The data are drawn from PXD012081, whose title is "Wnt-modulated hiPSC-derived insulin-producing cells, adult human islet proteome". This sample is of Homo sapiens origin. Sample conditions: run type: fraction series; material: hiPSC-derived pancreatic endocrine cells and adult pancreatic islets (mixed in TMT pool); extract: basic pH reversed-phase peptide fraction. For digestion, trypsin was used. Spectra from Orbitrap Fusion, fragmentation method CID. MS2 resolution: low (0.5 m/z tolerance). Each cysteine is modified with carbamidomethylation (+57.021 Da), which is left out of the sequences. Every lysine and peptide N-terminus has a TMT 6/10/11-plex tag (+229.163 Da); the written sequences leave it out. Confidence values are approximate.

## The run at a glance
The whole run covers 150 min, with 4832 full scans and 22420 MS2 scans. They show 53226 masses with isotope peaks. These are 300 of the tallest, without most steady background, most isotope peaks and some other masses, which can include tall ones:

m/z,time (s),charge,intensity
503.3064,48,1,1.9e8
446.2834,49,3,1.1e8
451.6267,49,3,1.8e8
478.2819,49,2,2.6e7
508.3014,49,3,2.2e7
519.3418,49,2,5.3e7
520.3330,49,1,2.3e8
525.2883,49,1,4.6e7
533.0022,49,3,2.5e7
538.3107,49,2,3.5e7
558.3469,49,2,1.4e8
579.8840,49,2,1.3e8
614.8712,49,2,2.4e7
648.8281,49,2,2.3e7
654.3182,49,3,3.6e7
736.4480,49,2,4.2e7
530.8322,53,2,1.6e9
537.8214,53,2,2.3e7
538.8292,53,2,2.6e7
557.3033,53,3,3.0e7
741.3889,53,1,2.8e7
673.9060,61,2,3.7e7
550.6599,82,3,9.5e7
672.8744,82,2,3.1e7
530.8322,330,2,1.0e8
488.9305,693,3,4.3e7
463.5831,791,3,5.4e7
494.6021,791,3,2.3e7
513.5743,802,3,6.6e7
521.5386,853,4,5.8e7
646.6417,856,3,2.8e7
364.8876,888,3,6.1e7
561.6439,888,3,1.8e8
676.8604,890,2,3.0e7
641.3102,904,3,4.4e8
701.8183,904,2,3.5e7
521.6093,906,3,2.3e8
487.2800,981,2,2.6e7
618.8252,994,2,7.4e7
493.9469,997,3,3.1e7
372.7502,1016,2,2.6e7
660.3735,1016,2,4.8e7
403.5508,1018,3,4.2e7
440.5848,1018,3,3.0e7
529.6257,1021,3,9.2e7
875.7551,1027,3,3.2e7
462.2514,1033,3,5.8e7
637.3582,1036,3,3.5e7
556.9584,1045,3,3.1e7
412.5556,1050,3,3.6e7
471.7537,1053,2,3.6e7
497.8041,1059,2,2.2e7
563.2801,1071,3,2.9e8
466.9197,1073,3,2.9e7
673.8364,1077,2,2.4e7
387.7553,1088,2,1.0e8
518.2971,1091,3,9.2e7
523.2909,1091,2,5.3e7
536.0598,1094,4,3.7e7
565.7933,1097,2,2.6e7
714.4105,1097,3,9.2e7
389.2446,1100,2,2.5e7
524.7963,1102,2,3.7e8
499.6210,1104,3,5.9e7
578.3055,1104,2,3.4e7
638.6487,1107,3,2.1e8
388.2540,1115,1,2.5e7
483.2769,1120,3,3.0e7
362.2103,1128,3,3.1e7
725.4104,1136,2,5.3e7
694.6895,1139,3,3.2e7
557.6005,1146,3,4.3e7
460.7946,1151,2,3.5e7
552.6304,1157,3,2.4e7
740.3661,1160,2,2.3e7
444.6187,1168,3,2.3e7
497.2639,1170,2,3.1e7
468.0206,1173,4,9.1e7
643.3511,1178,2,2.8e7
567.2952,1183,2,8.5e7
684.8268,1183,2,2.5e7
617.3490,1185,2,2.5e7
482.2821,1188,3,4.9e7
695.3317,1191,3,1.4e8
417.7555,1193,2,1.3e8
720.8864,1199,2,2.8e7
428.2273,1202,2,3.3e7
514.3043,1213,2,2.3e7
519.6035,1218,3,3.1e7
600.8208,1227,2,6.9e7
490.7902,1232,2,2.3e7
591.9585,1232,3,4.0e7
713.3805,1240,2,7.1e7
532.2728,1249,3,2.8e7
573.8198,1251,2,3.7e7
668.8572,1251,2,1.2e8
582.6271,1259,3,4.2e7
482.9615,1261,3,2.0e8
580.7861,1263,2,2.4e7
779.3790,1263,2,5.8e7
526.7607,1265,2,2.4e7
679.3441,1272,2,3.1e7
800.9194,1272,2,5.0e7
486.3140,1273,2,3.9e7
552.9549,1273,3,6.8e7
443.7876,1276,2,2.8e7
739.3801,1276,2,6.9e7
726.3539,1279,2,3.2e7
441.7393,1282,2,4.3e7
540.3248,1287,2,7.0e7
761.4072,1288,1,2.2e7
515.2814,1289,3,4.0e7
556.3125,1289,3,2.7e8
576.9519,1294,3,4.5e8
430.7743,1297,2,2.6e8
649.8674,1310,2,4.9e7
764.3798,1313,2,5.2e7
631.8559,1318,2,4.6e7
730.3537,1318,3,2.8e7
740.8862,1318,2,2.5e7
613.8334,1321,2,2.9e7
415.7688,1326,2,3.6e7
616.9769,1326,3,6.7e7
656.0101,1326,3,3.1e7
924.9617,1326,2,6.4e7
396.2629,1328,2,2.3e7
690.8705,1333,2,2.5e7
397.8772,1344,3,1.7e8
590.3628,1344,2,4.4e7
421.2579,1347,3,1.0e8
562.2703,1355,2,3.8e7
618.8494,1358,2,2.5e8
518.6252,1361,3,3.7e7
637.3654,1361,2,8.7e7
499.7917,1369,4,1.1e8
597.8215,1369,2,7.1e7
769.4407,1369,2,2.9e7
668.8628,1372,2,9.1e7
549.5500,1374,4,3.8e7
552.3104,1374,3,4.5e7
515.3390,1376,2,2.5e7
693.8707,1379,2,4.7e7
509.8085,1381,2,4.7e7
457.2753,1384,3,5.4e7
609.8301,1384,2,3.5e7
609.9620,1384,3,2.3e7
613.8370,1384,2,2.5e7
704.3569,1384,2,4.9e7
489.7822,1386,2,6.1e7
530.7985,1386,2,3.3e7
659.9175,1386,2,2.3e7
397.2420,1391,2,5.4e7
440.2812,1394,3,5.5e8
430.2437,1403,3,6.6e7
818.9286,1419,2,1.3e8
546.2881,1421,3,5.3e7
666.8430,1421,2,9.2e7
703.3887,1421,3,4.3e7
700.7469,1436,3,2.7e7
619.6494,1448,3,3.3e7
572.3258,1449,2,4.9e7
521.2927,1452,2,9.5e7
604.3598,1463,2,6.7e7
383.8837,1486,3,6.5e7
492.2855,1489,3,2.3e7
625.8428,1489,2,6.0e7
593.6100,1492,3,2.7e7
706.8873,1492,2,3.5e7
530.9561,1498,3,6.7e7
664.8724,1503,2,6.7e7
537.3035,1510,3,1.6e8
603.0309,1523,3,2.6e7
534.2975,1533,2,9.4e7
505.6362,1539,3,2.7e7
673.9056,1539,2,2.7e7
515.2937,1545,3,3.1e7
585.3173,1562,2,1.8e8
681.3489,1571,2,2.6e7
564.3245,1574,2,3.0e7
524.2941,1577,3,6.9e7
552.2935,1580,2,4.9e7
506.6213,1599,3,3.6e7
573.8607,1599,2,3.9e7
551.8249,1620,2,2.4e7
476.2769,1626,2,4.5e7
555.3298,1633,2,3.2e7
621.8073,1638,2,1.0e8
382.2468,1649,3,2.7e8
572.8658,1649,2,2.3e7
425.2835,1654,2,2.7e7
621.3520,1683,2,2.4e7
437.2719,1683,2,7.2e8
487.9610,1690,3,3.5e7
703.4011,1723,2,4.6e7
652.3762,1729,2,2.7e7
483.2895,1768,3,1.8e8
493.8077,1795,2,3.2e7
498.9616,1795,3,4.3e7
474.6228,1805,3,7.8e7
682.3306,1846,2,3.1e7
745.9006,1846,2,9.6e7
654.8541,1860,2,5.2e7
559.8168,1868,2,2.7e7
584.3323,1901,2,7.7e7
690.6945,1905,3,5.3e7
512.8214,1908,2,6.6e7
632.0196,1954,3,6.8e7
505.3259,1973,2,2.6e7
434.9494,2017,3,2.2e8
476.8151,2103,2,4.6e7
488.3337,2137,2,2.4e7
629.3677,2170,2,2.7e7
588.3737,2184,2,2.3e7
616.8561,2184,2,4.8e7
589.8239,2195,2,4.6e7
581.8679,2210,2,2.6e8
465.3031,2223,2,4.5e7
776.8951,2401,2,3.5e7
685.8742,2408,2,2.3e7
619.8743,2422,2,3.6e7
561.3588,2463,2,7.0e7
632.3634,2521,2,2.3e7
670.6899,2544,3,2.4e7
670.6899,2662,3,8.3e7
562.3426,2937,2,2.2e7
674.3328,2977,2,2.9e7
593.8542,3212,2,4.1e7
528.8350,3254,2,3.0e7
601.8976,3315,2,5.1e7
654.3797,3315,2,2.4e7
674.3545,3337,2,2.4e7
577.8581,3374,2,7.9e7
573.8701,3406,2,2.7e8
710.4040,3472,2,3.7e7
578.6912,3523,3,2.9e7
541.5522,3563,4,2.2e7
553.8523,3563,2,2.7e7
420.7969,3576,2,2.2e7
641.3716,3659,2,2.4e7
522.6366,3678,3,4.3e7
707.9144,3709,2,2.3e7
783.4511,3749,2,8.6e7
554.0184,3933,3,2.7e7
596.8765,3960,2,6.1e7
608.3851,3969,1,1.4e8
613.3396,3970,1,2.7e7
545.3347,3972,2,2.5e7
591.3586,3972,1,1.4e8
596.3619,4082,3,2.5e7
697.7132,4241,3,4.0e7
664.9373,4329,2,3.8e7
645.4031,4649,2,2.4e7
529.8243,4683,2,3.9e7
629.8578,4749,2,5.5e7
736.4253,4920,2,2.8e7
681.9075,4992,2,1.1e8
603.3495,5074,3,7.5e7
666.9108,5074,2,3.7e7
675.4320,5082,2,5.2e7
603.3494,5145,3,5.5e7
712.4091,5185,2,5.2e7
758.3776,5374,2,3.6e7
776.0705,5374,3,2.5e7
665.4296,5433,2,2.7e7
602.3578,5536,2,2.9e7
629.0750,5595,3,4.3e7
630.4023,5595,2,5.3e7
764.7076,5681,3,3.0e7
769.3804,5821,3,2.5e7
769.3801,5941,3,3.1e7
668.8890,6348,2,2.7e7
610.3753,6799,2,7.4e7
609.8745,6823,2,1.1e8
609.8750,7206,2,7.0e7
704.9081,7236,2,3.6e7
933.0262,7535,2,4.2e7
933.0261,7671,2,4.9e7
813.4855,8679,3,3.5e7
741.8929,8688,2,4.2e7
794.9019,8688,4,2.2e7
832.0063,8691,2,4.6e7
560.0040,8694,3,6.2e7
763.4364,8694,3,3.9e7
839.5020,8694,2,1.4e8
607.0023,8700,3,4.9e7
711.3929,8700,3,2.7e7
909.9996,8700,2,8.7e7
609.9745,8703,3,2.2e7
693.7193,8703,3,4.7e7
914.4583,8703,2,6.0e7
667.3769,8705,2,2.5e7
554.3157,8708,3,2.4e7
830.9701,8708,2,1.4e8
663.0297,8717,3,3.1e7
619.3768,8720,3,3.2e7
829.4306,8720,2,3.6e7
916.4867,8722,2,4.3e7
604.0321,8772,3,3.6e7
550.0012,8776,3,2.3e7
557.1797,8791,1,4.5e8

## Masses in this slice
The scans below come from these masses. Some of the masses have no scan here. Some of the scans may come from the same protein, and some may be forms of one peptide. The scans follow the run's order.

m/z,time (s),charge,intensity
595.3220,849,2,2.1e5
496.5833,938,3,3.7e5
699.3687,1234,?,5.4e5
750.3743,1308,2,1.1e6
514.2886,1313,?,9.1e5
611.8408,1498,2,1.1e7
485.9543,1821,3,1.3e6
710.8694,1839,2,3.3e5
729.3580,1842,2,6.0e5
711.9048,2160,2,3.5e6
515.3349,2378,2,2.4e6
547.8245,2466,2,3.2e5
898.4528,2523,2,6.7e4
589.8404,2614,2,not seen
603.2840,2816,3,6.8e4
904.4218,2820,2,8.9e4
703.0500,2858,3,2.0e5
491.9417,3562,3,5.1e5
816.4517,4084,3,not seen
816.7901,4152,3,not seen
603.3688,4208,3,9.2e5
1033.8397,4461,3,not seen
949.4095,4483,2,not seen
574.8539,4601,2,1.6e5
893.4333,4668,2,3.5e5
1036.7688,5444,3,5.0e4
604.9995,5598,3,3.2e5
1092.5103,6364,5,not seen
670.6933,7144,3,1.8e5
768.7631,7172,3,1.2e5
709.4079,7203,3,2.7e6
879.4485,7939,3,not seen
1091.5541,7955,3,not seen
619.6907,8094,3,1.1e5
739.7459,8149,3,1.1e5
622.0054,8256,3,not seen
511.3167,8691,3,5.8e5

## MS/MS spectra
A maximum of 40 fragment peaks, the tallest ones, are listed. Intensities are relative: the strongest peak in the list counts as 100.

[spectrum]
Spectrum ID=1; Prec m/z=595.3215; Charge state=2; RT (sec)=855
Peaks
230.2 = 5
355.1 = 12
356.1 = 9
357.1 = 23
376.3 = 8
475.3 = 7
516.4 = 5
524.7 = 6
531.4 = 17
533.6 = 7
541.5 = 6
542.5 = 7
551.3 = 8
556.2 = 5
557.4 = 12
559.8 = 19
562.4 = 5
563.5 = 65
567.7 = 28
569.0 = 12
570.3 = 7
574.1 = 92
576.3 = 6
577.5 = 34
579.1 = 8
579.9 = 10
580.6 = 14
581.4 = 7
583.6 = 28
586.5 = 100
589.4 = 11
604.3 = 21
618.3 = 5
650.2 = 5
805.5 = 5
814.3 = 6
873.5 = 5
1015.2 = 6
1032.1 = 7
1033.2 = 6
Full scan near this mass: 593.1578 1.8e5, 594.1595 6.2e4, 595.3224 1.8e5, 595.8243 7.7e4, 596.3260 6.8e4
Candidates, best first:
#1 SASEPSLNR (95%)
Protein: Serine/threonine-protein kinase B-raf (BRAF, P15056)
Peak labels: 475.3: b3; 576.3: a4; 586.5: prec-H2O^2+; 604.3: b4

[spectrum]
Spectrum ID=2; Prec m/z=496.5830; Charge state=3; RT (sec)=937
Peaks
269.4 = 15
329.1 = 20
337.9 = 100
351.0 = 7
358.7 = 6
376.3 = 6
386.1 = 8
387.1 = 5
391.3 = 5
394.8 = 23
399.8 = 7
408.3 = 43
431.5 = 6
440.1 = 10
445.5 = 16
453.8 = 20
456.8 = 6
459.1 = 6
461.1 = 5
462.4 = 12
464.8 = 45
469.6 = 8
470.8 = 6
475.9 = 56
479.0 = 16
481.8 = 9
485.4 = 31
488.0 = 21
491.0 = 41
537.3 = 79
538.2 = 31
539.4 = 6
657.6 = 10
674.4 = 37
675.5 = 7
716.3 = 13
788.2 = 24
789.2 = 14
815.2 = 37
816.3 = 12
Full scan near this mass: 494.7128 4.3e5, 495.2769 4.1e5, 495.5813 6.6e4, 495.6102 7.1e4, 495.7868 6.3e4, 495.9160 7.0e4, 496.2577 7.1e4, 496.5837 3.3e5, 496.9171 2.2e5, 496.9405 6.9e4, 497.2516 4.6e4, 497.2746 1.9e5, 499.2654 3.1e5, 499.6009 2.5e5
Candidates, best first:
#1 SWGNNYPQHR (99%)
Protein: RNA guanine-N7 methyltransferase activating subunit (RAMAC, Q9BTL3) (or a close relative)
Peak labels: 269.4: y4^2+; 391.3: y9^3+; 394.8: b5^2+; 440.1: y3; 464.8: y7^2+; 537.3: y4; 538.2: y4 13C; 657.6: b9^2+; 674.4: b4; 675.5: b4 13C; 788.2: b5; 789.2: b5 13C

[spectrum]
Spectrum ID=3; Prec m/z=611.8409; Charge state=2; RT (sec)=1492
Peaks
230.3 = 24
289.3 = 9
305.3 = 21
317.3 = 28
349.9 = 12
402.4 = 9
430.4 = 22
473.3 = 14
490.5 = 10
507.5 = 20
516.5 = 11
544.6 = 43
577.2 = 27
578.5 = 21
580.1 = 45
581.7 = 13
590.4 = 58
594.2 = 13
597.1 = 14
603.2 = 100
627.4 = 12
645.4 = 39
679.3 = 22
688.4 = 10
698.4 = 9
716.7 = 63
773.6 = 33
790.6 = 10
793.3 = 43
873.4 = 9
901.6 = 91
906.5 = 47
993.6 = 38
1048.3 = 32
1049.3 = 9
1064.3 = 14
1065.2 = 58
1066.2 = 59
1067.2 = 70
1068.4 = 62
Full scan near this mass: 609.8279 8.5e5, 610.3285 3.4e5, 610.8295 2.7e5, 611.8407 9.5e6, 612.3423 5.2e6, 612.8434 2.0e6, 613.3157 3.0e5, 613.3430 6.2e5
Candidates, best first:
#1 SLNTAGQFR (99%)
Protein: Laminin subunit alpha-1 (LAMA1, P25391)
Peak labels: 289.3: a1; 305.3: y2-NH3; 317.3: b1; 402.4: a2; 430.4: b2; 507.5: y4; 516.5: a3; 544.6: b3; 603.2: prec-H2O^2+; 627.4: b4-H2O; 645.4: b4; 679.3: y6; 698.4: b5-H2O; 716.7: b5; 773.6: b6; 793.3: y7; 901.6: b7; 906.5: y8

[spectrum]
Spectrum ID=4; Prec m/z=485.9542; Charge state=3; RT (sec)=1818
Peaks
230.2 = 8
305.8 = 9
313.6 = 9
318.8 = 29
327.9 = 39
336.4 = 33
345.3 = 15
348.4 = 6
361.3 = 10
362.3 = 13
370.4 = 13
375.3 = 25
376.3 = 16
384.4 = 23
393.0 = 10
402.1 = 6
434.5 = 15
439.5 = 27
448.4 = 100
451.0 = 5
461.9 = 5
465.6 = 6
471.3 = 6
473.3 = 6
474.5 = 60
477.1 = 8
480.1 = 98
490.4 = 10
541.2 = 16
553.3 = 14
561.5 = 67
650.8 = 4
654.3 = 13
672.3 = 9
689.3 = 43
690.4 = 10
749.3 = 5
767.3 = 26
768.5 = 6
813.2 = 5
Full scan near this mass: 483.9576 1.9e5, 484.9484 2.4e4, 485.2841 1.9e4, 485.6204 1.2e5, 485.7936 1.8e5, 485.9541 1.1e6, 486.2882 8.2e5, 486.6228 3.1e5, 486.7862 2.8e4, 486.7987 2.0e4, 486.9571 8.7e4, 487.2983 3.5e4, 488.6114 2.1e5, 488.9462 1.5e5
Candidates, best first:
#1 WHTLQANK (99%)
Protein: Laminin subunit alpha-1 (LAMA1, P25391)
Peak labels: 327.9: b3^2+; 345.3: y4^2+; 375.3: b4-H2O^2+; 384.4: b4^2+; 402.1: y5^2+; 439.5: b5-H2O^2+; 448.4: b5^2+; 473.3: y2-NH3; 480.1: prec-H2O^3+; 490.4: y2; 541.2: b7^2+; 553.3: b2; 561.5: y3; 654.3: b3; 689.3: y4; 690.4: y4 13C; 767.3: b4; 768.5: b4 13C

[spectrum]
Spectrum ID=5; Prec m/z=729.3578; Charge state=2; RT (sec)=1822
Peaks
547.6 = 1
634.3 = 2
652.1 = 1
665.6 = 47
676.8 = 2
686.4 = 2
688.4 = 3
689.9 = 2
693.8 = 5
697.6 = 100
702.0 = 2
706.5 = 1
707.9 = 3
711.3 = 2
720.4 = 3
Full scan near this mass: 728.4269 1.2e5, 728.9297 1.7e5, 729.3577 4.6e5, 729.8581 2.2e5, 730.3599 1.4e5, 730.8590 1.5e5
Candidates, best first:
#1 GFLSGPM[Oxidation]GSGM[Oxidation]R (60%)
Protein: Myelin expression factor 2 (MYEF2, Q9P2K5), if the peptide is right
Peak labels: 720.4: prec-H2O^2+

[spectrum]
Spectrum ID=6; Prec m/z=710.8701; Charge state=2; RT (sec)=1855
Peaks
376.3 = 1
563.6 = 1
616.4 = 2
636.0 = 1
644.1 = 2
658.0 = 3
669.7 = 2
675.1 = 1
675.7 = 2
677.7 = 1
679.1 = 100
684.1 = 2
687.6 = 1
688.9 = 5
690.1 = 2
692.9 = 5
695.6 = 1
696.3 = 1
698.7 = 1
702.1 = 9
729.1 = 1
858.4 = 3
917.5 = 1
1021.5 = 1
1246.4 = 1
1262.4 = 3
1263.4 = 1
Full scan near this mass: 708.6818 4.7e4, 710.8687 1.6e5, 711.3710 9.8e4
Candidates, best first:
#1 EQELEM[Oxidation]LQR (90%)
Protein: Splicing factor Cactin (CACTIN, Q8WUQ7)
Peak labels: 616.4: b3; 702.1: prec-H2O^2+; 858.4: b5

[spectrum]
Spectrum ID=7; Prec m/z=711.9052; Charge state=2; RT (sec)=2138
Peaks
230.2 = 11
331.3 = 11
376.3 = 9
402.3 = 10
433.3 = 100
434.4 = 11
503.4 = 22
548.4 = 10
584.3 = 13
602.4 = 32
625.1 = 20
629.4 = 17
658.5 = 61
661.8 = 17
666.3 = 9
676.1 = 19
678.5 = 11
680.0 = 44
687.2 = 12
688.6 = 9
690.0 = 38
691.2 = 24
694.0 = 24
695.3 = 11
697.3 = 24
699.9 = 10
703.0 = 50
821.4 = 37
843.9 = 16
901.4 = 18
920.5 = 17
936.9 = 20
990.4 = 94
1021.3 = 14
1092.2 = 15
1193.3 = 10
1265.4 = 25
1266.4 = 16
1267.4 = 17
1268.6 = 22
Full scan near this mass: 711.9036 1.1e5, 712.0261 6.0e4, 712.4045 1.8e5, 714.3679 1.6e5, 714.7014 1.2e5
Candidates, best first:
#1 TATVLCDGK (99%)
Protein: Laminin subunit alpha-1 (LAMA1, P25391)
Peak labels: 331.3: b1; 376.3: y1; 402.3: b2; 433.3: y2; 434.4: y2 13C; 503.4: b3; 548.4: y3; 584.3: b4-H2O; 602.4: b4; 703.0: prec-H2O^2+; 821.4: y5; 920.5: y6; 990.4: b7

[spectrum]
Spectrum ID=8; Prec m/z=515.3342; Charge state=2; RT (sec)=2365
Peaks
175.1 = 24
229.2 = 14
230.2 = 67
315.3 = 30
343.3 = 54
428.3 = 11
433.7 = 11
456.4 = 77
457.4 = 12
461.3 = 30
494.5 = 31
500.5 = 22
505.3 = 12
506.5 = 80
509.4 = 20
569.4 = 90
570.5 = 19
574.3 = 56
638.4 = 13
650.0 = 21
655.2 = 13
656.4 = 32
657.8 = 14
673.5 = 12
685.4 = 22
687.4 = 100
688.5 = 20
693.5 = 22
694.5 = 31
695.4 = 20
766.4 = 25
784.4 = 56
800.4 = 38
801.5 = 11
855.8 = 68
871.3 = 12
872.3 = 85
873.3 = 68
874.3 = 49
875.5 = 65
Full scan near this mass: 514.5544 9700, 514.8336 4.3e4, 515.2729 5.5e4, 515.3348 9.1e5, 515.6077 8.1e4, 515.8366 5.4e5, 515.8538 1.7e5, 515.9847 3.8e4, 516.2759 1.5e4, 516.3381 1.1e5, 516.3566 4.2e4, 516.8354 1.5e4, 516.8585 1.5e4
Candidates, best first:
#1 LLISQAR (95%)
#2 ILLSQAR (5%)
I/L variants: identical fragment masses.
Protein: Laminin subunit alpha-1 (LAMA1, P25391) (or a close relative)
Peak labels (top candidate): 175.1: y1; 229.2: y2-NH3; 315.3: a1; 343.3: b1; 428.3: a2; 456.4: b2; 457.4: b2 13C; 461.3: y4; 506.5: prec-H2O^2+; 569.4: b3; 570.5: b3 13C; 574.3: y5; 638.4: b4-H2O; 656.4: b4; 687.4: y6; 688.5: y6 13C; 766.4: b5-H2O; 784.4: b5

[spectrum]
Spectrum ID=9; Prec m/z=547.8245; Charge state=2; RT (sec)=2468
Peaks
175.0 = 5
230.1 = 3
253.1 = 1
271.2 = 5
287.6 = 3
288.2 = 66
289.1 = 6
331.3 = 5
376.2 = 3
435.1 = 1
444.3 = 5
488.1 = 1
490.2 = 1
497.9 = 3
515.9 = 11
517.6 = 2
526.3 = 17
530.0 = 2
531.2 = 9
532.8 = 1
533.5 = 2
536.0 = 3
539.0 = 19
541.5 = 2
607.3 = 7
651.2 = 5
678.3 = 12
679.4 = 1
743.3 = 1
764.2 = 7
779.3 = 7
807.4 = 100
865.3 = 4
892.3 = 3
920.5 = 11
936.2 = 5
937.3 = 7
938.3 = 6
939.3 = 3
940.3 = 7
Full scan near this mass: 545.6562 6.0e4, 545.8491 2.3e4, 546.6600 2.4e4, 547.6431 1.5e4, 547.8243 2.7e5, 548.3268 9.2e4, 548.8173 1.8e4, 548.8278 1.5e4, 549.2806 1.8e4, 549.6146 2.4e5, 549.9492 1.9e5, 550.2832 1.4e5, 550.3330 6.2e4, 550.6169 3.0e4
Candidates, best first:
#1 TLYAELR (99%)
Protein: Protein phosphatase 1 regulatory subunit 12C (PPP1R12C, Q9BZL4)
Peak labels: 175.0: y1; 271.2: y2-NH3; 288.2: y2; 331.3: b1; 444.3: b2; 539.0: prec-H2O^2+; 607.3: b3; 651.2: y5; 678.3: b4; 679.4: b4 13C; 764.2: y6; 807.4: b5; 920.5: b6

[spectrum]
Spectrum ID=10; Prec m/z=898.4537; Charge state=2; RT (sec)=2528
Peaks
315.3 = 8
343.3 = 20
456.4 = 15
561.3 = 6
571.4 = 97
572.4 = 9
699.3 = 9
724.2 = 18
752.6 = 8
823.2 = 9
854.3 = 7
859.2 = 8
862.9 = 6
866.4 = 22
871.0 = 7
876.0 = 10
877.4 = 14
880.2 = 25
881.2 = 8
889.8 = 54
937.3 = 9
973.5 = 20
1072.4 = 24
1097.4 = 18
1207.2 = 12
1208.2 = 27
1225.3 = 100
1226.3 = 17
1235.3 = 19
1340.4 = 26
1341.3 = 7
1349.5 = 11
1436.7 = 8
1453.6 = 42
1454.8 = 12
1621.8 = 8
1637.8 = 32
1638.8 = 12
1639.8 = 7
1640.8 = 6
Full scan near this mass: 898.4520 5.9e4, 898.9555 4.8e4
Candidates, best first:
#1 ILDQCNVYNSGQR (99%)
Protein: Heterogeneous nuclear ribonucleoprotein U-like protein 2 (HNRNPUL2, Q1KMD3)
Peak labels: 315.3: a1; 343.3: b1; 456.4: b2; 561.3: y5; 571.4: b3; 572.4: b3 13C; 699.3: b4; 724.2: y6; 823.2: y7; 859.2: b5; 889.8: prec-H2O^2+; 937.3: y8; 973.5: b6; 1072.4: b7; 1097.4: y9; 1225.3: y10; 1226.3: y10 13C; 1235.3: b8; 1340.4: y11; 1341.3: y11 13C; 1349.5: b9; 1436.7: b10; 1453.6: y12; 1454.8: y12 13C; 1621.8: b12

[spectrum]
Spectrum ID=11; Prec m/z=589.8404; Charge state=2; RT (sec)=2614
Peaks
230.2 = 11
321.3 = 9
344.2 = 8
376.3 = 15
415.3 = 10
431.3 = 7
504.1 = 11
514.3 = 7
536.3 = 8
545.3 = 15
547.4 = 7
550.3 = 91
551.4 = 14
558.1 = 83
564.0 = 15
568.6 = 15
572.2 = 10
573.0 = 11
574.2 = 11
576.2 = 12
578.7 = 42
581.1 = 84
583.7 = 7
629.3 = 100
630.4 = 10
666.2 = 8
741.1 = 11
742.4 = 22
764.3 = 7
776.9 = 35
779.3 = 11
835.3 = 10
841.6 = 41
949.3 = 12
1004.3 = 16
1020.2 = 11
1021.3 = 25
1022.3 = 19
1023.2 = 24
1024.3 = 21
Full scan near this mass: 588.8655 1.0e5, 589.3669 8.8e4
Candidates, best first:
#1 NAVDLVYR (99%)
Protein: Laminin subunit alpha-1 (LAMA1, P25391)
Peak labels: 344.2: b1; 415.3: b2; 514.3: b3; 550.3: y4; 551.4: y4 13C; 581.1: prec-H2O^2+; 629.3: b4; 630.4: b4 13C; 742.4: b5; 764.3: y6; 835.3: y7; 841.6: b6

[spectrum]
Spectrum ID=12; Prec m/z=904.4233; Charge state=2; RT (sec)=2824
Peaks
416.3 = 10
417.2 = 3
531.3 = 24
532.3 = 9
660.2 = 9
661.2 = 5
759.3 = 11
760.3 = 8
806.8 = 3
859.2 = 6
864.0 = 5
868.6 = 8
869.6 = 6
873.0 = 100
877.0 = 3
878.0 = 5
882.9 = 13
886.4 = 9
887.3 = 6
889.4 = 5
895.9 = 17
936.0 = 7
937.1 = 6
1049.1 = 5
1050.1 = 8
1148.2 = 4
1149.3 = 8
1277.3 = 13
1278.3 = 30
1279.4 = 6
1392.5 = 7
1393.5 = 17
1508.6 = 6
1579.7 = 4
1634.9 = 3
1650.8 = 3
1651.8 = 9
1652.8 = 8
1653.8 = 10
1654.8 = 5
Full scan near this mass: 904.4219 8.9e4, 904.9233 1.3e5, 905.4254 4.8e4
Candidates, best first:
#1 ADDEVICTSYYSR (90%)
Protein: Laminin subunit alpha-1 (LAMA1, P25391)
Peak labels: 416.3: b2; 417.2: b2 13C; 531.3: b3; 532.3: b3 13C; 660.2: b4; 661.2: b4 13C; 759.3: b5; 1277.3: y10; 1392.5: y11

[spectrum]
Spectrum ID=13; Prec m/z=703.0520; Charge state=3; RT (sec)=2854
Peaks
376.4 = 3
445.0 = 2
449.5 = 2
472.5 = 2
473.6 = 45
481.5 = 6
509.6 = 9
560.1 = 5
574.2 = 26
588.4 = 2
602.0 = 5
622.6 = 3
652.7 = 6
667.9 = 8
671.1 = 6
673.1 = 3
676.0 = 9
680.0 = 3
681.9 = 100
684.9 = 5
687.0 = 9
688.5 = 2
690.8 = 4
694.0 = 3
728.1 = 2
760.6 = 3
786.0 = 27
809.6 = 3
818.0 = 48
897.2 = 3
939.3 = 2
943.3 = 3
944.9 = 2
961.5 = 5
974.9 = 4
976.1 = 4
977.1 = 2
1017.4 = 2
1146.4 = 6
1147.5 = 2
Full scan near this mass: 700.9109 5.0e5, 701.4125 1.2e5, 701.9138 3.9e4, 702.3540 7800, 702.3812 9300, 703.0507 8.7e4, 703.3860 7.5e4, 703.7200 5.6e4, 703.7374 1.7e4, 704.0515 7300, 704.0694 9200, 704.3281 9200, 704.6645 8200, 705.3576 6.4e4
Candidates, best first:
#1 MKGLEEPEM[Oxidation]DPK (99%)
Protein: Heterogeneous nuclear ribonucleoprotein U-like protein 2 (HNRNPUL2, Q1KMD3)
Peak labels: 376.4: y1; 445.0: b4^2+; 473.6: y2; 481.5: y6^2+; 509.6: b5^2+; 574.2: b6^2+; 588.4: y3; 622.6: b7^2+; 687.0: b8^2+; 760.6: b9^2+; 818.0: b10^2+; 961.5: y6

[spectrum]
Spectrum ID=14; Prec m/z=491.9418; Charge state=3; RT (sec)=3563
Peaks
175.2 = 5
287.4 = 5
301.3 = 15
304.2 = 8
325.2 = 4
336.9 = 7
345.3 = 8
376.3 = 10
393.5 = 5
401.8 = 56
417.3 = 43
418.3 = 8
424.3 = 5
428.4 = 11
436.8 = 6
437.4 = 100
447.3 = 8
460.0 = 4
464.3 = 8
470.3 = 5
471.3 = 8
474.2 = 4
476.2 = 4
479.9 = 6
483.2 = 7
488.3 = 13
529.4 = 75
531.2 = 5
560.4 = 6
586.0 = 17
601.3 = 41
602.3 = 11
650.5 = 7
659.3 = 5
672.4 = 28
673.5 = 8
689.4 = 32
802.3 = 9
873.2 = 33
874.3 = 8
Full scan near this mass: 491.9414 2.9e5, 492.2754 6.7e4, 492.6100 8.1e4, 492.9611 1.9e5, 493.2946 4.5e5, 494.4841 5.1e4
Candidates, best first:
#1 ESQDLAIAIER (99%)
Protein: Laminin subunit alpha-1 (LAMA1, P25391)
Peak labels: 175.2: y1; 301.3: y5^2+; 304.2: y2; 336.9: y6^2+; 401.8: b5^2+; 417.3: y3; 428.4: b6-H2O^2+ or b2-H2O; 437.4: b6^2+; 470.3: y4-H2O; 471.3: y4-NH3; 488.3: y4; 529.4: b8^2+; 586.0: b9^2+; 601.3: y5; 602.3: y5 13C; 650.5: b10^2+; 672.4: y6; 673.5: y6 13C; 689.4: b4; 802.3: b5; 873.2: b6; 874.3: b6 13C

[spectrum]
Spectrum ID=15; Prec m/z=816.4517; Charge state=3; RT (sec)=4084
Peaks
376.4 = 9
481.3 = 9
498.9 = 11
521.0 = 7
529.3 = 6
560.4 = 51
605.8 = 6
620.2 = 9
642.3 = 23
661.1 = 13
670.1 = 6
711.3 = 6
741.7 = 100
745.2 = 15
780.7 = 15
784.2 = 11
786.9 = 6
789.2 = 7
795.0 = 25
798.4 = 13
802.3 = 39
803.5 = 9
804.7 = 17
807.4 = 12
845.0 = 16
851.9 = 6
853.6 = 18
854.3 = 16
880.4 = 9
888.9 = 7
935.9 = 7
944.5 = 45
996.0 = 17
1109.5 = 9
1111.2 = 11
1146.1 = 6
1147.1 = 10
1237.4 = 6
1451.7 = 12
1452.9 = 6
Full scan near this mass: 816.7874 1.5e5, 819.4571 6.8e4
Candidates, best first:
#1 NNALVPGTIQVN[Deamidated]GHGGQPSK (95%)
Protein: PH-interacting protein (PHIP, Q8WWQ0)
Peak labels: 376.4: y1; 498.9: y8^2+ or b8^2+; 529.3: b3; 560.4: y3; 605.8: y10^2+; 642.3: b4; 670.1: y11^2+; 741.7: b5; 745.2: y5; 802.3: y6; 845.0: y15-H2O^2+; 851.9: b15^2+; 854.3: y15^2+; 880.4: b16^2+; 944.5: b17^2+; 996.0: y18^2+; 1109.5: b9; 1111.2: y9; 1451.7: y12 or b12

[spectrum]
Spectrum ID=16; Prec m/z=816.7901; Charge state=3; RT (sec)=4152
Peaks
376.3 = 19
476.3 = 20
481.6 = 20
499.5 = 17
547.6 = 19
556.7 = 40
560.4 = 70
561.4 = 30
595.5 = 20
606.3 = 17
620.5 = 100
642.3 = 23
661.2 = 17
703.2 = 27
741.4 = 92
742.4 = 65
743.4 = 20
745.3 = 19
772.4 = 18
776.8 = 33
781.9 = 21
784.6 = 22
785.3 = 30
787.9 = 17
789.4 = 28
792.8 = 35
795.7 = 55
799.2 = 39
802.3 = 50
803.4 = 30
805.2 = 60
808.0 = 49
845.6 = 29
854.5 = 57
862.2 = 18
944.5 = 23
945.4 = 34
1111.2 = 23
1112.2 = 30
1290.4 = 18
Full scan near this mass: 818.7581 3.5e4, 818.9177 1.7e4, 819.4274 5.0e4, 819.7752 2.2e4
Candidates, best first:
#1 NNALVPGTIQVN[Deamidated]GHGGQPSK selected as M+1 (80%)
Protein: PH-interacting protein (PHIP, Q8WWQ0), if the peptide is right
Peak labels: 376.3: y1; 560.4: y3; 561.4: y3 13C; 606.3: y10^2+; 642.3: b4; 741.4: b5; 745.3: y5; 776.8: y13^2+; 785.3: y6-NH3; 802.3: y6; 803.4: y6 13C; 805.2: y14^2+; 944.5: b17^2+

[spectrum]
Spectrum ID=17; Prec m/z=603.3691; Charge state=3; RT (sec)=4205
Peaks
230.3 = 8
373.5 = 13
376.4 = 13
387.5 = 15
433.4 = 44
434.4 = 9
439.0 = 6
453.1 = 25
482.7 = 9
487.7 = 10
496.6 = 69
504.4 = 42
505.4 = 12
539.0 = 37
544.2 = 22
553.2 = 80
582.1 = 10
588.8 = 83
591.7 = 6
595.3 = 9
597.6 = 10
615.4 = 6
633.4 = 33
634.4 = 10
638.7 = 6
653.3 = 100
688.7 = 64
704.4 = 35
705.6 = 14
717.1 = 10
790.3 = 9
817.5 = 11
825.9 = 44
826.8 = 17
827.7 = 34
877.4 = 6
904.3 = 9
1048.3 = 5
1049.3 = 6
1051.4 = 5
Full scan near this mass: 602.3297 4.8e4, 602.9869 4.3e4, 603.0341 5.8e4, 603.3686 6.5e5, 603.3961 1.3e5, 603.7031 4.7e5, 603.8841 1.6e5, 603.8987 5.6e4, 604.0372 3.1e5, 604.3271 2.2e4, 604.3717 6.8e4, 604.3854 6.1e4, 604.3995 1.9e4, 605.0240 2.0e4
Candidates, best first:
#1 KSVMSLAEAGK (99%)
Protein: Calretinin (CALB2, P22676)
Peak labels: 376.4: y1; 387.5: b3^2+; 433.4: y2; 434.4: y2 13C; 453.1: y7^2+ or b4^2+; 487.7: b5-H2O^2+ or b5-NH3^2+; 496.6: b5^2+; 504.4: y3; 505.4: y3 13C; 544.2: b6-H2O^2+; 553.2: b6^2+; 588.8: b7^2+; 597.6: prec-H2O^3+; 615.4: y4-H2O; 633.4: y4; 634.4: y4 13C; 653.3: b8^2+; 688.7: b9^2+; 704.4: y5; 717.1: b10^2+; 817.5: y6

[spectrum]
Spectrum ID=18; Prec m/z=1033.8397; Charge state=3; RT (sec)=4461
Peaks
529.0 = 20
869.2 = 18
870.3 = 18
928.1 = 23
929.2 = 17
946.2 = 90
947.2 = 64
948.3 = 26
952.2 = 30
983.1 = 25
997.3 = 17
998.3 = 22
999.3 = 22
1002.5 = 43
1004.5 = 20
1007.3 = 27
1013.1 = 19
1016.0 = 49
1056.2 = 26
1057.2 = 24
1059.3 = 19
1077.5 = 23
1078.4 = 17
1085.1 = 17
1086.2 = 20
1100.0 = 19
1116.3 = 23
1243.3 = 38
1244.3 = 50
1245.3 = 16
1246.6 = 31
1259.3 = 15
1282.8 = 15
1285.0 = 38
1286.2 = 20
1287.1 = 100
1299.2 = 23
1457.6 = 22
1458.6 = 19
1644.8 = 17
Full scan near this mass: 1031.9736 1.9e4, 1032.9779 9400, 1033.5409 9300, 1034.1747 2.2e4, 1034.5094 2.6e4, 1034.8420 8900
Candidates, best first:
#1 ANDDSTIPLTGAAGETLGTSEGTSAGSHPR (60%)
Protein: Sodium-dependent phosphate transporter 2 (SLC20A2, Q08357), if the peptide is right
Peak labels: 869.2: y9; 946.2: b7; 947.2: b7 13C; 998.3: y10; 1077.5: y23^2+; 1116.3: b21^2+; 1243.3: y13; 1457.6: y15; 1458.6: y15 13C

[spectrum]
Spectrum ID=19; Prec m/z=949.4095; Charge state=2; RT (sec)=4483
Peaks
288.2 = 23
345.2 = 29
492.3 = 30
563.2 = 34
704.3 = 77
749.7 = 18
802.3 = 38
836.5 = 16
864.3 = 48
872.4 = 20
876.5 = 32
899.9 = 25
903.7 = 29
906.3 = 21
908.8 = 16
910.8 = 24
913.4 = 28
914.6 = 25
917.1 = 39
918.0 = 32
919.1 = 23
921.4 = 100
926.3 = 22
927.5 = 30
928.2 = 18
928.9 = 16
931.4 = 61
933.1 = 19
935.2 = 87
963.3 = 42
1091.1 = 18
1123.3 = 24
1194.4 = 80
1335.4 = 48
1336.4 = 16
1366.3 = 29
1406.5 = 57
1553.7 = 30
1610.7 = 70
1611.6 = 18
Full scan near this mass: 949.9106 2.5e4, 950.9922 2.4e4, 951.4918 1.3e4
Candidates, best first:
#1 DFPDCVPCDCDLR (99%)
Protein: Laminin subunit alpha-1 (LAMA1, P25391)
Peak labels: 288.2: y2; 345.2: b1; 492.3: b2; 563.2: y4; 704.3: b4; 836.5: a5; 864.3: b5; 935.2: y7; 963.3: b6; 1194.4: y9; 1335.4: b9; 1336.4: b9 13C; 1406.5: y11; 1553.7: y12; 1610.7: b11; 1611.6: b11 13C

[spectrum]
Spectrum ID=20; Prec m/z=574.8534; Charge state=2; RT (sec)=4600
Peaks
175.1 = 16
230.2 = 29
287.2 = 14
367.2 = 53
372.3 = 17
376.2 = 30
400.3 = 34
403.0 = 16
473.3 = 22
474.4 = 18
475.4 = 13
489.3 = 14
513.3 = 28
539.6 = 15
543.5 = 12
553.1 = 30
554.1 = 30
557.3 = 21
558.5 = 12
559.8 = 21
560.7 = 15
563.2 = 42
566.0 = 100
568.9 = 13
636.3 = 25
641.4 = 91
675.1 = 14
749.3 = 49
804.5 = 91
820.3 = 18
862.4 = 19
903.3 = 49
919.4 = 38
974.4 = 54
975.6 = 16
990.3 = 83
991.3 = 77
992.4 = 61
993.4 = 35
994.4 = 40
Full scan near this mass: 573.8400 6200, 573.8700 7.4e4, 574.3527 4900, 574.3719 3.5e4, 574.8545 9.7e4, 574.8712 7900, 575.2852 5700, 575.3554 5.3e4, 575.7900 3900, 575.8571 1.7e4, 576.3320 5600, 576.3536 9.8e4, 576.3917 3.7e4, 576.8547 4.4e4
Candidates, best first:
#1 GILQYVAR (99%)
Protein: Spermatogenesis-associated protein 20 (SPATA20, Q8TB22)
Peak labels: 175.1: y1; 287.2: b1; 372.3: a2; 400.3: b2; 513.3: b3; 566.0: prec-H2O^2+; 636.3: y5; 641.4: b4; 749.3: y6; 804.5: b5; 862.4: y7

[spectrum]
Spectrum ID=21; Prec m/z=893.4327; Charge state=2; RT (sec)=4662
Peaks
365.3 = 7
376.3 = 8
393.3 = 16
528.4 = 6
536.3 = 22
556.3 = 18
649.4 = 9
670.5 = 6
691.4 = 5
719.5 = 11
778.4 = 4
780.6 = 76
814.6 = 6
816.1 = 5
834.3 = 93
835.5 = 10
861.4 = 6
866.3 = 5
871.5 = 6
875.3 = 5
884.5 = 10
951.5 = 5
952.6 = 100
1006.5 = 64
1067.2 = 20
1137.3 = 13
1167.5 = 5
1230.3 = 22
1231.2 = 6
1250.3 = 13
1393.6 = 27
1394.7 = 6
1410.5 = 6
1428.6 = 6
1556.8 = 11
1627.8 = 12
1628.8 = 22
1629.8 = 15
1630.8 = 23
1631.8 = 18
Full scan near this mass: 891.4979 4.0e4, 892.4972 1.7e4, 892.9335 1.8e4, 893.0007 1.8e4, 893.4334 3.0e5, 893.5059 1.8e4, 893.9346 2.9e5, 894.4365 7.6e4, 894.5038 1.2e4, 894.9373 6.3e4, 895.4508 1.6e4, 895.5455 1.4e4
Candidates, best first:
#1 YYYDGDMICK (99%)
Protein: GA-binding protein alpha chain (GABPA, Q06546)
Peak labels: 365.3: a1; 376.3: y1; 393.3: b1; 528.4: a2; 536.3: y2; 556.3: b2; 649.4: y3; 691.4: a3; 719.5: b3; 780.6: y4; 834.3: b4; 835.5: b4 13C; 884.5: prec-H2O^2+; 952.6: y6; 1006.5: b6; 1067.2: y7; 1137.3: b7; 1250.3: b8; 1393.6: y9; 1394.7: y9 13C; 1410.5: b9

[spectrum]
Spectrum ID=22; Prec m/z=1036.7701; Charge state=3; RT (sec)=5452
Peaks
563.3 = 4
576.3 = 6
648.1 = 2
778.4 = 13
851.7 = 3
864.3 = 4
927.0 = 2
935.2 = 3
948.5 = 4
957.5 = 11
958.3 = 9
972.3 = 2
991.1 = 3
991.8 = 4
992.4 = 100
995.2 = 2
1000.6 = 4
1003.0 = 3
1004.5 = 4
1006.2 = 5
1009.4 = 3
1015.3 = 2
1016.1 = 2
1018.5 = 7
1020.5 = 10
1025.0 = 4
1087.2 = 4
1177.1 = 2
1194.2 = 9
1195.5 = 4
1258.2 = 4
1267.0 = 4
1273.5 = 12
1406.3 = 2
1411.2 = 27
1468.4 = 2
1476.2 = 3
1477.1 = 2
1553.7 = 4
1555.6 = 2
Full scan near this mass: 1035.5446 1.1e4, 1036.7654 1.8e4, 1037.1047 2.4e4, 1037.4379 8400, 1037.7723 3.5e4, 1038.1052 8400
Compared with scan 19, this peptide measures about 1210.48 Da heavier. The peaks in common include that scan's y4, y7 and y12. Moved by the same mass: that scan's b1 to 1555.6 (b11 here).
Candidates, best first:
#1 ACDQCSLGYRDFPDCVPCDCDLR (90%)
Protein: Laminin subunit alpha-1 (LAMA1, P25391)
Peak labels: 563.3: y4; 576.3: b3; 778.4: b11^2+; 851.7: b12^2+; 864.3: b5; 935.2: y7; 958.3: b14^2+; 1194.2: y19-H2O^2+ or y9; 1258.2: y20-H2O^2+; 1267.0: y20^2+; 1273.5: b19^2+; 1411.2: b21^2+; 1553.7: y12; 1555.6: b11

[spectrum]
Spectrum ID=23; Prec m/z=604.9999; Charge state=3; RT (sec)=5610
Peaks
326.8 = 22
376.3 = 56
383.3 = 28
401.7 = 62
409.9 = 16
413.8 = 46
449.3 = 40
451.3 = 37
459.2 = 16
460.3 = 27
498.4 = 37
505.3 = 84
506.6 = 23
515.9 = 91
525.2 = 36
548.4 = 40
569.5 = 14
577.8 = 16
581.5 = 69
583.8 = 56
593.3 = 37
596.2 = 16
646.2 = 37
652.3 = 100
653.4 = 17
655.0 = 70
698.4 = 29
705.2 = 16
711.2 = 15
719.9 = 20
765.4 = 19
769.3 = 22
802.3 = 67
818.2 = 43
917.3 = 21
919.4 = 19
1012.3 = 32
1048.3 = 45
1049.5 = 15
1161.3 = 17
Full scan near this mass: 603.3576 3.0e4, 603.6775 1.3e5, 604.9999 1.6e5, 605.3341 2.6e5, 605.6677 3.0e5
Candidates, best first:
#1 LQM[Oxidation]SITEIM[Oxidation]EK (99%)
Protein: Laminin subunit alpha-1 (LAMA1, P25391)
Peak labels: 326.8: y3^2+; 376.3: y1; 383.3: y4^2+; 409.9: b5^2+; 451.3: b6-H2O^2+; 460.3: b6^2+; 498.4: y6^2+; 505.3: y2; 515.9: b7-H2O^2+; 525.2: b7^2+; 581.5: b8^2+; 652.3: y3; 653.4: y3 13C; 655.0: b9^2+; 705.2: b4; 765.4: y4; 818.2: b5; 919.4: b6

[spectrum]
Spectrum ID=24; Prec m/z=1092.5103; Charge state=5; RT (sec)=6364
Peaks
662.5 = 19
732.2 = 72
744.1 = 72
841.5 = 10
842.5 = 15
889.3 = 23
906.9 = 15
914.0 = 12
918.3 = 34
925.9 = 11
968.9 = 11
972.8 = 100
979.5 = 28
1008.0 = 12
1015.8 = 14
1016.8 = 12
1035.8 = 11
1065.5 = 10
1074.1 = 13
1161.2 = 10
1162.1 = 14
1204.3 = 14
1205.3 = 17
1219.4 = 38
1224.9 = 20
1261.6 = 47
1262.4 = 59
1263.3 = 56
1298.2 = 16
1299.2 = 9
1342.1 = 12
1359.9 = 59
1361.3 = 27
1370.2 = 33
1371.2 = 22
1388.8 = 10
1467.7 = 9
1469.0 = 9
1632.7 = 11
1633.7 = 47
Candidates, best first:
#1 CQLGYKDYPTCVSCGCNPVGSASDEPCTGPCVCKEN[Deamidated]VEGK selected as M+1 (60%)
#2 CQLGYKDYPTCVSCGCN[Deamidated]PVGSASDEPCTGPCVCKENVEGK selected as M+1 (15%)
#3 CQLGYKDYPTCVSCGCNPVGSASDEPCTGPCVCKENVEGK selected as M+2 (10%)
A deamidated peptide is hard to tell from a heavier isotope of the unmodified one.
Protein: Laminin subunit alpha-1 (LAMA1, P25391)
Peak labels (top candidate): 662.5: b7^2+; 744.1: b8^2+; 841.5: y10^2+; 968.9: y13^2+; 972.8: b12^2+; 979.5: y23^3+; 1162.1: y16^2+; 1261.6: b17^2+; 1342.1: y20^2+; 1359.9: b19^2+; 1469.0: y23^2+; 1632.7: b25^2+

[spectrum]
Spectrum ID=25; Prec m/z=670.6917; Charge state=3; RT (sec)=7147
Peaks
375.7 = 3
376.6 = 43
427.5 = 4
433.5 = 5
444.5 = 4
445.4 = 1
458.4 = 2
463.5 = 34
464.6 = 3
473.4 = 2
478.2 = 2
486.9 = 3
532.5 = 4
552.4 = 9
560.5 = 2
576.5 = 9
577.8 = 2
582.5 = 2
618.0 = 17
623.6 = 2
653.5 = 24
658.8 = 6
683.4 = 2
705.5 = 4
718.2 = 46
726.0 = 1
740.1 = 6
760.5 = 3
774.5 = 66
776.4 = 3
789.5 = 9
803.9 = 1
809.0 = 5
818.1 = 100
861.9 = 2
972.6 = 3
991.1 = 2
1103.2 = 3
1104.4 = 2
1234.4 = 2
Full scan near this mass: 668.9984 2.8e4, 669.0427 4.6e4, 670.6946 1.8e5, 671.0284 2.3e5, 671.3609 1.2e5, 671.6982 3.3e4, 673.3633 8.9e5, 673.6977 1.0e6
Candidates, best first:
#1 TLPSQSEMMAEISK (99%)
Protein: Flavin-containing monooxygenase 5 (FMO5, P49326)
Peak labels: 376.6: y1; 444.5: b2; 445.4: b2 13C; 463.5: y2; 464.6: y2 13C; 486.9: b7^2+; 552.4: b8^2+; 576.5: y3; 618.0: b9^2+; 653.5: b10^2+; 705.5: y4; 718.2: b11^2+; 774.5: b12^2+; 776.4: y5; 809.0: b13-H2O^2+; 818.1: b13^2+; 972.6: b7

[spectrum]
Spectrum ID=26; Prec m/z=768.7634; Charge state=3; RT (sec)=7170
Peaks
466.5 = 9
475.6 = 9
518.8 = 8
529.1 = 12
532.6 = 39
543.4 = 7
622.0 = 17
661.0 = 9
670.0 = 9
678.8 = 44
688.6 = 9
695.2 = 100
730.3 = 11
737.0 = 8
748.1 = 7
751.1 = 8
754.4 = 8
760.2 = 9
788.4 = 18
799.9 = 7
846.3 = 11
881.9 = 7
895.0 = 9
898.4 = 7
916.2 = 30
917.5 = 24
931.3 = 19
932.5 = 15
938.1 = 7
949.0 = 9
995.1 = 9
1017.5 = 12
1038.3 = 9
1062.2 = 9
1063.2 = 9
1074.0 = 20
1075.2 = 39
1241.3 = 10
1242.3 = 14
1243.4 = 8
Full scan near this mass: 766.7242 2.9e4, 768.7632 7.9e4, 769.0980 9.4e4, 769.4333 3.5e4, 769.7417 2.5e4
Candidates, best first:
#1 SLIYKPLDGEWGTNPR (90%)
Protein: PH-interacting protein (PHIP, Q8WWQ0)
Peak labels: 532.6: b5^2+; 543.4: b3; 695.2: b8^2+; 730.3: y6; 788.4: b10^2+; 799.9: y12^2+; 881.9: y13^2+; 916.2: y8; 938.1: y14^2+; 1017.5: b14^2+; 1241.3: y11

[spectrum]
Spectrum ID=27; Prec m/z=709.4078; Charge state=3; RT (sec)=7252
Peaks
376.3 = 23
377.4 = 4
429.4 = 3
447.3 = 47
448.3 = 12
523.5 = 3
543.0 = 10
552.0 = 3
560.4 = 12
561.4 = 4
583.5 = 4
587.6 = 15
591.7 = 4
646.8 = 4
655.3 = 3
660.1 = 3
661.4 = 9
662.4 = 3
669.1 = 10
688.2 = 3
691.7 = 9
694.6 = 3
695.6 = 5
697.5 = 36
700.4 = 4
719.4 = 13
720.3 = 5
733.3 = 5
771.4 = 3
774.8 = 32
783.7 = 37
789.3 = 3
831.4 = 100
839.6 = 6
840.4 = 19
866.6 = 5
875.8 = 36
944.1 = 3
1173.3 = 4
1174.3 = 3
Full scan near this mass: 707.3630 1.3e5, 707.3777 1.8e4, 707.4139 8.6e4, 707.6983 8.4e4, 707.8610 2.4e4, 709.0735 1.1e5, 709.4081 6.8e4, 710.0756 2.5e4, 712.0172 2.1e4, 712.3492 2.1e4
Candidates, best first:
#1 YLRAAIQEYDNIAK (90%)
#2 TLFQPQTGAYQTLAK selected as M+1 (5%)
More than one peptide fits the precursor and some of the fragments.
Protein: Cadherin-23 (CDH23, Q9H251)
Peak labels (top candidate): 376.3: y1; 377.4: y1 13C; 429.4: y2-H2O; 447.3: y2; 448.3: y2 13C; 523.5: b7^2+; 560.4: y3; 561.4: y3 13C; 587.6: b8^2+; 669.1: b9^2+; 697.5: y10^2+; 771.4: y5-H2O; 774.8: b11-H2O^2+; 783.7: b11^2+; 789.3: y5; 831.4: b12-H2O^2+; 840.4: b12^2+; 875.8: b13^2+

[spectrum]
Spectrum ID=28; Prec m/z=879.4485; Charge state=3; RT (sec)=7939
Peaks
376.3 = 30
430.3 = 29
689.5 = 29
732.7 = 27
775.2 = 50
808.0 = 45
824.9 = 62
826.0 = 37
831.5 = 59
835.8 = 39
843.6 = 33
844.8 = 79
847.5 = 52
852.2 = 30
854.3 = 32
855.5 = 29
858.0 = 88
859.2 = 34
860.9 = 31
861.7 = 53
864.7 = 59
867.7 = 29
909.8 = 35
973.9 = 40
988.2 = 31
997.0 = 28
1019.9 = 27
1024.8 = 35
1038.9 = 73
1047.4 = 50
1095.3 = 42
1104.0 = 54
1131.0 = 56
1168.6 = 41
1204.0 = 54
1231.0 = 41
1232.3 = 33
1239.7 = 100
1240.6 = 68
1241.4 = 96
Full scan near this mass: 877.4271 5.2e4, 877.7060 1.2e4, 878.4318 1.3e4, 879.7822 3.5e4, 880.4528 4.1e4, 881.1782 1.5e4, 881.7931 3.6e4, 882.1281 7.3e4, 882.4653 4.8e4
Candidates, best first:
#1 AELTSQESQISTYEEELAK with a sodium ion in place of a proton (+21.982 Da); the site is not settled (90%)
Protein: Epidermal growth factor receptor substrate 15 (EPS15, P42566)
Peak labels: 376.3: y1; 689.5: y4; 824.9: y12^2+; 909.8: b14^2+; 997.0: y15^2+; 1038.9: b16^2+; 1047.4: y16^2+; 1104.0: y17^2+; 1131.0: b18^2+; 1168.6: y18^2+

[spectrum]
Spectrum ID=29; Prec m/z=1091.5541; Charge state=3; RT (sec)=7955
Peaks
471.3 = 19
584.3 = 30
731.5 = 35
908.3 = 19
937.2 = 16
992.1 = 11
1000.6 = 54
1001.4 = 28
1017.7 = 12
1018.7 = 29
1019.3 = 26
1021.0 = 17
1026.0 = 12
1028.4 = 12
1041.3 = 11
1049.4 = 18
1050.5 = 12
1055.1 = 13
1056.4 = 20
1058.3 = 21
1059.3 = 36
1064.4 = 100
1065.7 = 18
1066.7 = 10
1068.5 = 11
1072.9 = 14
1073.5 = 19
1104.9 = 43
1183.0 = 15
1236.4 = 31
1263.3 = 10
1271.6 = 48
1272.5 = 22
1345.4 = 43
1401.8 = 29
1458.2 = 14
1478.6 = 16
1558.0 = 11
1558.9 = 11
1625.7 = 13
Candidates, best first:
#1 QLLFPAEEDNGAGPPRDGDGVPGGGPLSPAR (90%)
Protein: Rho guanine nucleotide exchange factor 1 (ARHGEF1, Q92888)
Peak labels: 471.3: b2; 584.3: b3; 731.5: b4; 908.3: y10; 1000.6: y22^2+; 1018.7: b17^2+; 1028.4: b7; 1049.4: y23-H2O^2+; 1058.3: y23^2+; 1064.4: y12; 1104.9: b19^2+; 1183.0: b21^2+; 1236.4: y14; 1271.6: y27^2+; 1345.4: y28^2+; 1401.8: y29^2+; 1458.2: y30^2+

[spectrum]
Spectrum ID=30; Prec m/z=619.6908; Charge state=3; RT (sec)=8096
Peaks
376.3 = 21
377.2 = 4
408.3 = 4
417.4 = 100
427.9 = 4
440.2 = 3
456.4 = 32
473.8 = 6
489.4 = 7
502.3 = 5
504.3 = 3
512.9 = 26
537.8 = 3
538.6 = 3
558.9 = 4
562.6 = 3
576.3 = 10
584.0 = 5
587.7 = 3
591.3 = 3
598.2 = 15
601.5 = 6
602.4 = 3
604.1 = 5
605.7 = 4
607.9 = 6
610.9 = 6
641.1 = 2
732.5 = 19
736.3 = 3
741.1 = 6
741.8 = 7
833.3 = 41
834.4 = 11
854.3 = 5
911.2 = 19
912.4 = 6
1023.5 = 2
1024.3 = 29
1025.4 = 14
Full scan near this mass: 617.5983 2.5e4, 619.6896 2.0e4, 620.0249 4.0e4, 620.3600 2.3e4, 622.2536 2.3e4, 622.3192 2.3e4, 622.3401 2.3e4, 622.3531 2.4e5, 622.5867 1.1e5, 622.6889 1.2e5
Candidates, best first:
#1 EGPVEIGLPCSIK (99%)
Protein: Protein kinase C theta type (PRKCQ, Q04759)
Peak labels: 376.3: y1; 377.2: y1 13C; 417.4: y5^2+; 456.4: b7^2+; 473.8: y6^2+; 489.4: y2; 502.3: y7^2+; 512.9: b8^2+ or b3; 558.9: y8^2+; 576.3: y3; 732.5: b12-H2O^2+; 736.3: y4; 833.3: y5; 834.4: y5 13C; 854.3: b6; 911.2: b7; 912.4: b7 13C; 1024.3: b8; 1025.4: b8 13C

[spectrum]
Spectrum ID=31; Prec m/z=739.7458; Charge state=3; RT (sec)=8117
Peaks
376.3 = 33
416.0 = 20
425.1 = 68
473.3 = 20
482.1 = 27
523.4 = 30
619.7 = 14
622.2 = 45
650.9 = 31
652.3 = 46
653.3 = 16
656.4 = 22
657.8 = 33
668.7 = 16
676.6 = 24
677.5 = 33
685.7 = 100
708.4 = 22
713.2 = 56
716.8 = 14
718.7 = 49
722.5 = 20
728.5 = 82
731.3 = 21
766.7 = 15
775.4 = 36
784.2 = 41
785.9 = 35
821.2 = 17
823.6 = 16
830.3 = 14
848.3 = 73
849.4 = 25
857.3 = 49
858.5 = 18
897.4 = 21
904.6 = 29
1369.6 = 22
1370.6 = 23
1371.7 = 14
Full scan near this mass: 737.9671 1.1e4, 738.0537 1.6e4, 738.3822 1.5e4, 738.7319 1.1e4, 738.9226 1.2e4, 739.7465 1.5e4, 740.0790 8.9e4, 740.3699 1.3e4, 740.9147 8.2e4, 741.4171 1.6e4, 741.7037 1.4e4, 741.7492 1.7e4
Candidates, best first:
#1 IITVQLDENNPVEM[Oxidation]K (99%)
Protein: Laminin subunit alpha-1 (LAMA1, P25391)
Peak labels: 376.3: y1; 523.4: y2; 652.3: y3; 653.3: y3 13C; 656.4: b4; 676.6: b10-H2O^2+; 685.7: b10^2+; 708.4: y10-H2O^2+; 848.3: y5 or b13^2+; 897.4: b6; 1369.6: b10; 1370.6: b10 13C

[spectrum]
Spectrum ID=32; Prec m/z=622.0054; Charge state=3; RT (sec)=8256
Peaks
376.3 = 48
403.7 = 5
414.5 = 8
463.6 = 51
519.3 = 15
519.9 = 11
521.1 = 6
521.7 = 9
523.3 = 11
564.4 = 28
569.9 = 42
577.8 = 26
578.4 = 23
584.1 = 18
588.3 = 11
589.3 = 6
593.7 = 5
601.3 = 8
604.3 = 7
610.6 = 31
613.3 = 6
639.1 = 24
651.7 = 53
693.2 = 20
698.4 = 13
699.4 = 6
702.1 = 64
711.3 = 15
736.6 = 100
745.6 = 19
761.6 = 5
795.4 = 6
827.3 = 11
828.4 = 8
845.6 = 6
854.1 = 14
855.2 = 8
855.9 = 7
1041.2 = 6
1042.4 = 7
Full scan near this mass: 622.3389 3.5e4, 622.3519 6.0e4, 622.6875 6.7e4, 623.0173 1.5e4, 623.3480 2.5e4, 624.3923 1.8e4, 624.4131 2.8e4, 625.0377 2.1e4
Candidates, best first: unassigned

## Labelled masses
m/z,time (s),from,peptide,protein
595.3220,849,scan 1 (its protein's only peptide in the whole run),SASEPSLNR,BRAF (rests on one peptide)
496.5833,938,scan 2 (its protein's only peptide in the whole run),SWGNNYPQHR,RAMAC (or a close relative) (rests on one peptide)
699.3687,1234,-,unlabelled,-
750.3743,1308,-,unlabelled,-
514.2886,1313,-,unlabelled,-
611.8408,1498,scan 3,SLNTAGQFR,LAMA1
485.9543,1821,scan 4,WHTLQANK,LAMA1
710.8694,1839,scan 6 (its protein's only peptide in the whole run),EQELEM[Oxidation]LQR,CACTIN (rests on one peptide)
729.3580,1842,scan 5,GFLSGPM[Oxidation]GSGM[Oxidation]R (uncertain),"MYEF2, if the peptide is right"
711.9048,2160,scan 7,TATVLCDGK,LAMA1
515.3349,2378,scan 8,LLISQAR,LAMA1 (or a close relative)
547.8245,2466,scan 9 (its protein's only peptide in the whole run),TLYAELR,PPP1R12C (rests on one peptide)
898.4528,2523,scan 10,ILDQCNVYNSGQR,HNRNPUL2
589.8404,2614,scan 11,NAVDLVYR,LAMA1
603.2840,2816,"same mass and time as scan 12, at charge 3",ADDEVICTSYYSR,LAMA1
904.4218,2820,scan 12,ADDEVICTSYYSR,LAMA1
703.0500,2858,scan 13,MKGLEEPEM[Oxidation]DPK,HNRNPUL2
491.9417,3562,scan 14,ESQDLAIAIER,LAMA1
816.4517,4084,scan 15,NNALVPGTIQVN[Deamidated]GHGGQPSK,PHIP
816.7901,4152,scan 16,NNALVPGTIQVN[Deamidated]GHGGQPSK selected as M+1 (uncertain),"PHIP, if the peptide is right"
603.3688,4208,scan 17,KSVMSLAEAGK,CALB2
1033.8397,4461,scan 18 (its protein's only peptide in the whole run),ANDDSTIPLTGAAGETLGTSEGTSAGSHPR (uncertain),"SLC20A2, if the peptide is right (rests on one peptide)"
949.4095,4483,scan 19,DFPDCVPCDCDLR,LAMA1
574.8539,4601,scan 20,GILQYVAR,SPATA20
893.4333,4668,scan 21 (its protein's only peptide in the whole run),YYYDGDMICK,GABPA (rests on one peptide)
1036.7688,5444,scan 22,ACDQCSLGYRDFPDCVPCDCDLR,LAMA1
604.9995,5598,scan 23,LQM[Oxidation]SITEIM[Oxidation]EK,LAMA1
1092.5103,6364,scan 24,CQLGYKDYPTCVSCGCNPVGSASDEPCTGPCVCKEN[Deamidated]VEGK selected as M+1 (uncertain),LAMA1
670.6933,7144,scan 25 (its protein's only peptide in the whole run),TLPSQSEMMAEISK,FMO5 (rests on one peptide)
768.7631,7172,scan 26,SLIYKPLDGEWGTNPR,PHIP
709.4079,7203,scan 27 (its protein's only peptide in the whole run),YLRAAIQEYDNIAK,CDH23 (rests on one peptide)
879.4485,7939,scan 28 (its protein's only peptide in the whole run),AELTSQESQISTYEEELAK + a sodium ion in place of a proton (+21.982 Da) (site open),EPS15 (rests on one peptide)
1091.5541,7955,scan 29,QLLFPAEEDNGAGPPRDGDGVPGGGPLSPAR,ARHGEF1
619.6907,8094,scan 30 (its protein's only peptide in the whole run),EGPVEIGLPCSIK,PRKCQ (rests on one peptide)
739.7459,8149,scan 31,IITVQLDENNPVEM[Oxidation]K,LAMA1
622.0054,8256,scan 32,unlabelled,-
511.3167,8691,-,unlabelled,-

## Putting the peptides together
- Scans 3, 4, 7, 8, 11, 12, 14, 19, 22, 23, 24 and 31: 12 peptides of Laminin subunit alpha-1 (LAMA1, P25391). These scans cover residues 176-188, 348-356, 441-480, 1073-1095, 1653-1674, 1863-1870, 2104-2110, 2594-2608 and 2968-2984 of its 3075 residues. 1 of the peptides could also come from a close relative.
- Scans 10 and 13: 2 peptides of Heterogeneous nuclear ribonucleoprotein U-like protein 2 (HNRNPUL2, Q1KMD3). These scans cover residues 495-506 and 534-546 of its 747 residues.
- Scans 15 and 26: 2 peptides of PH-interacting protein (PHIP, Q8WWQ0). These scans cover residues 1146-1161 and 1614-1633 of its 1821 residues. Scan 16 may belong here too.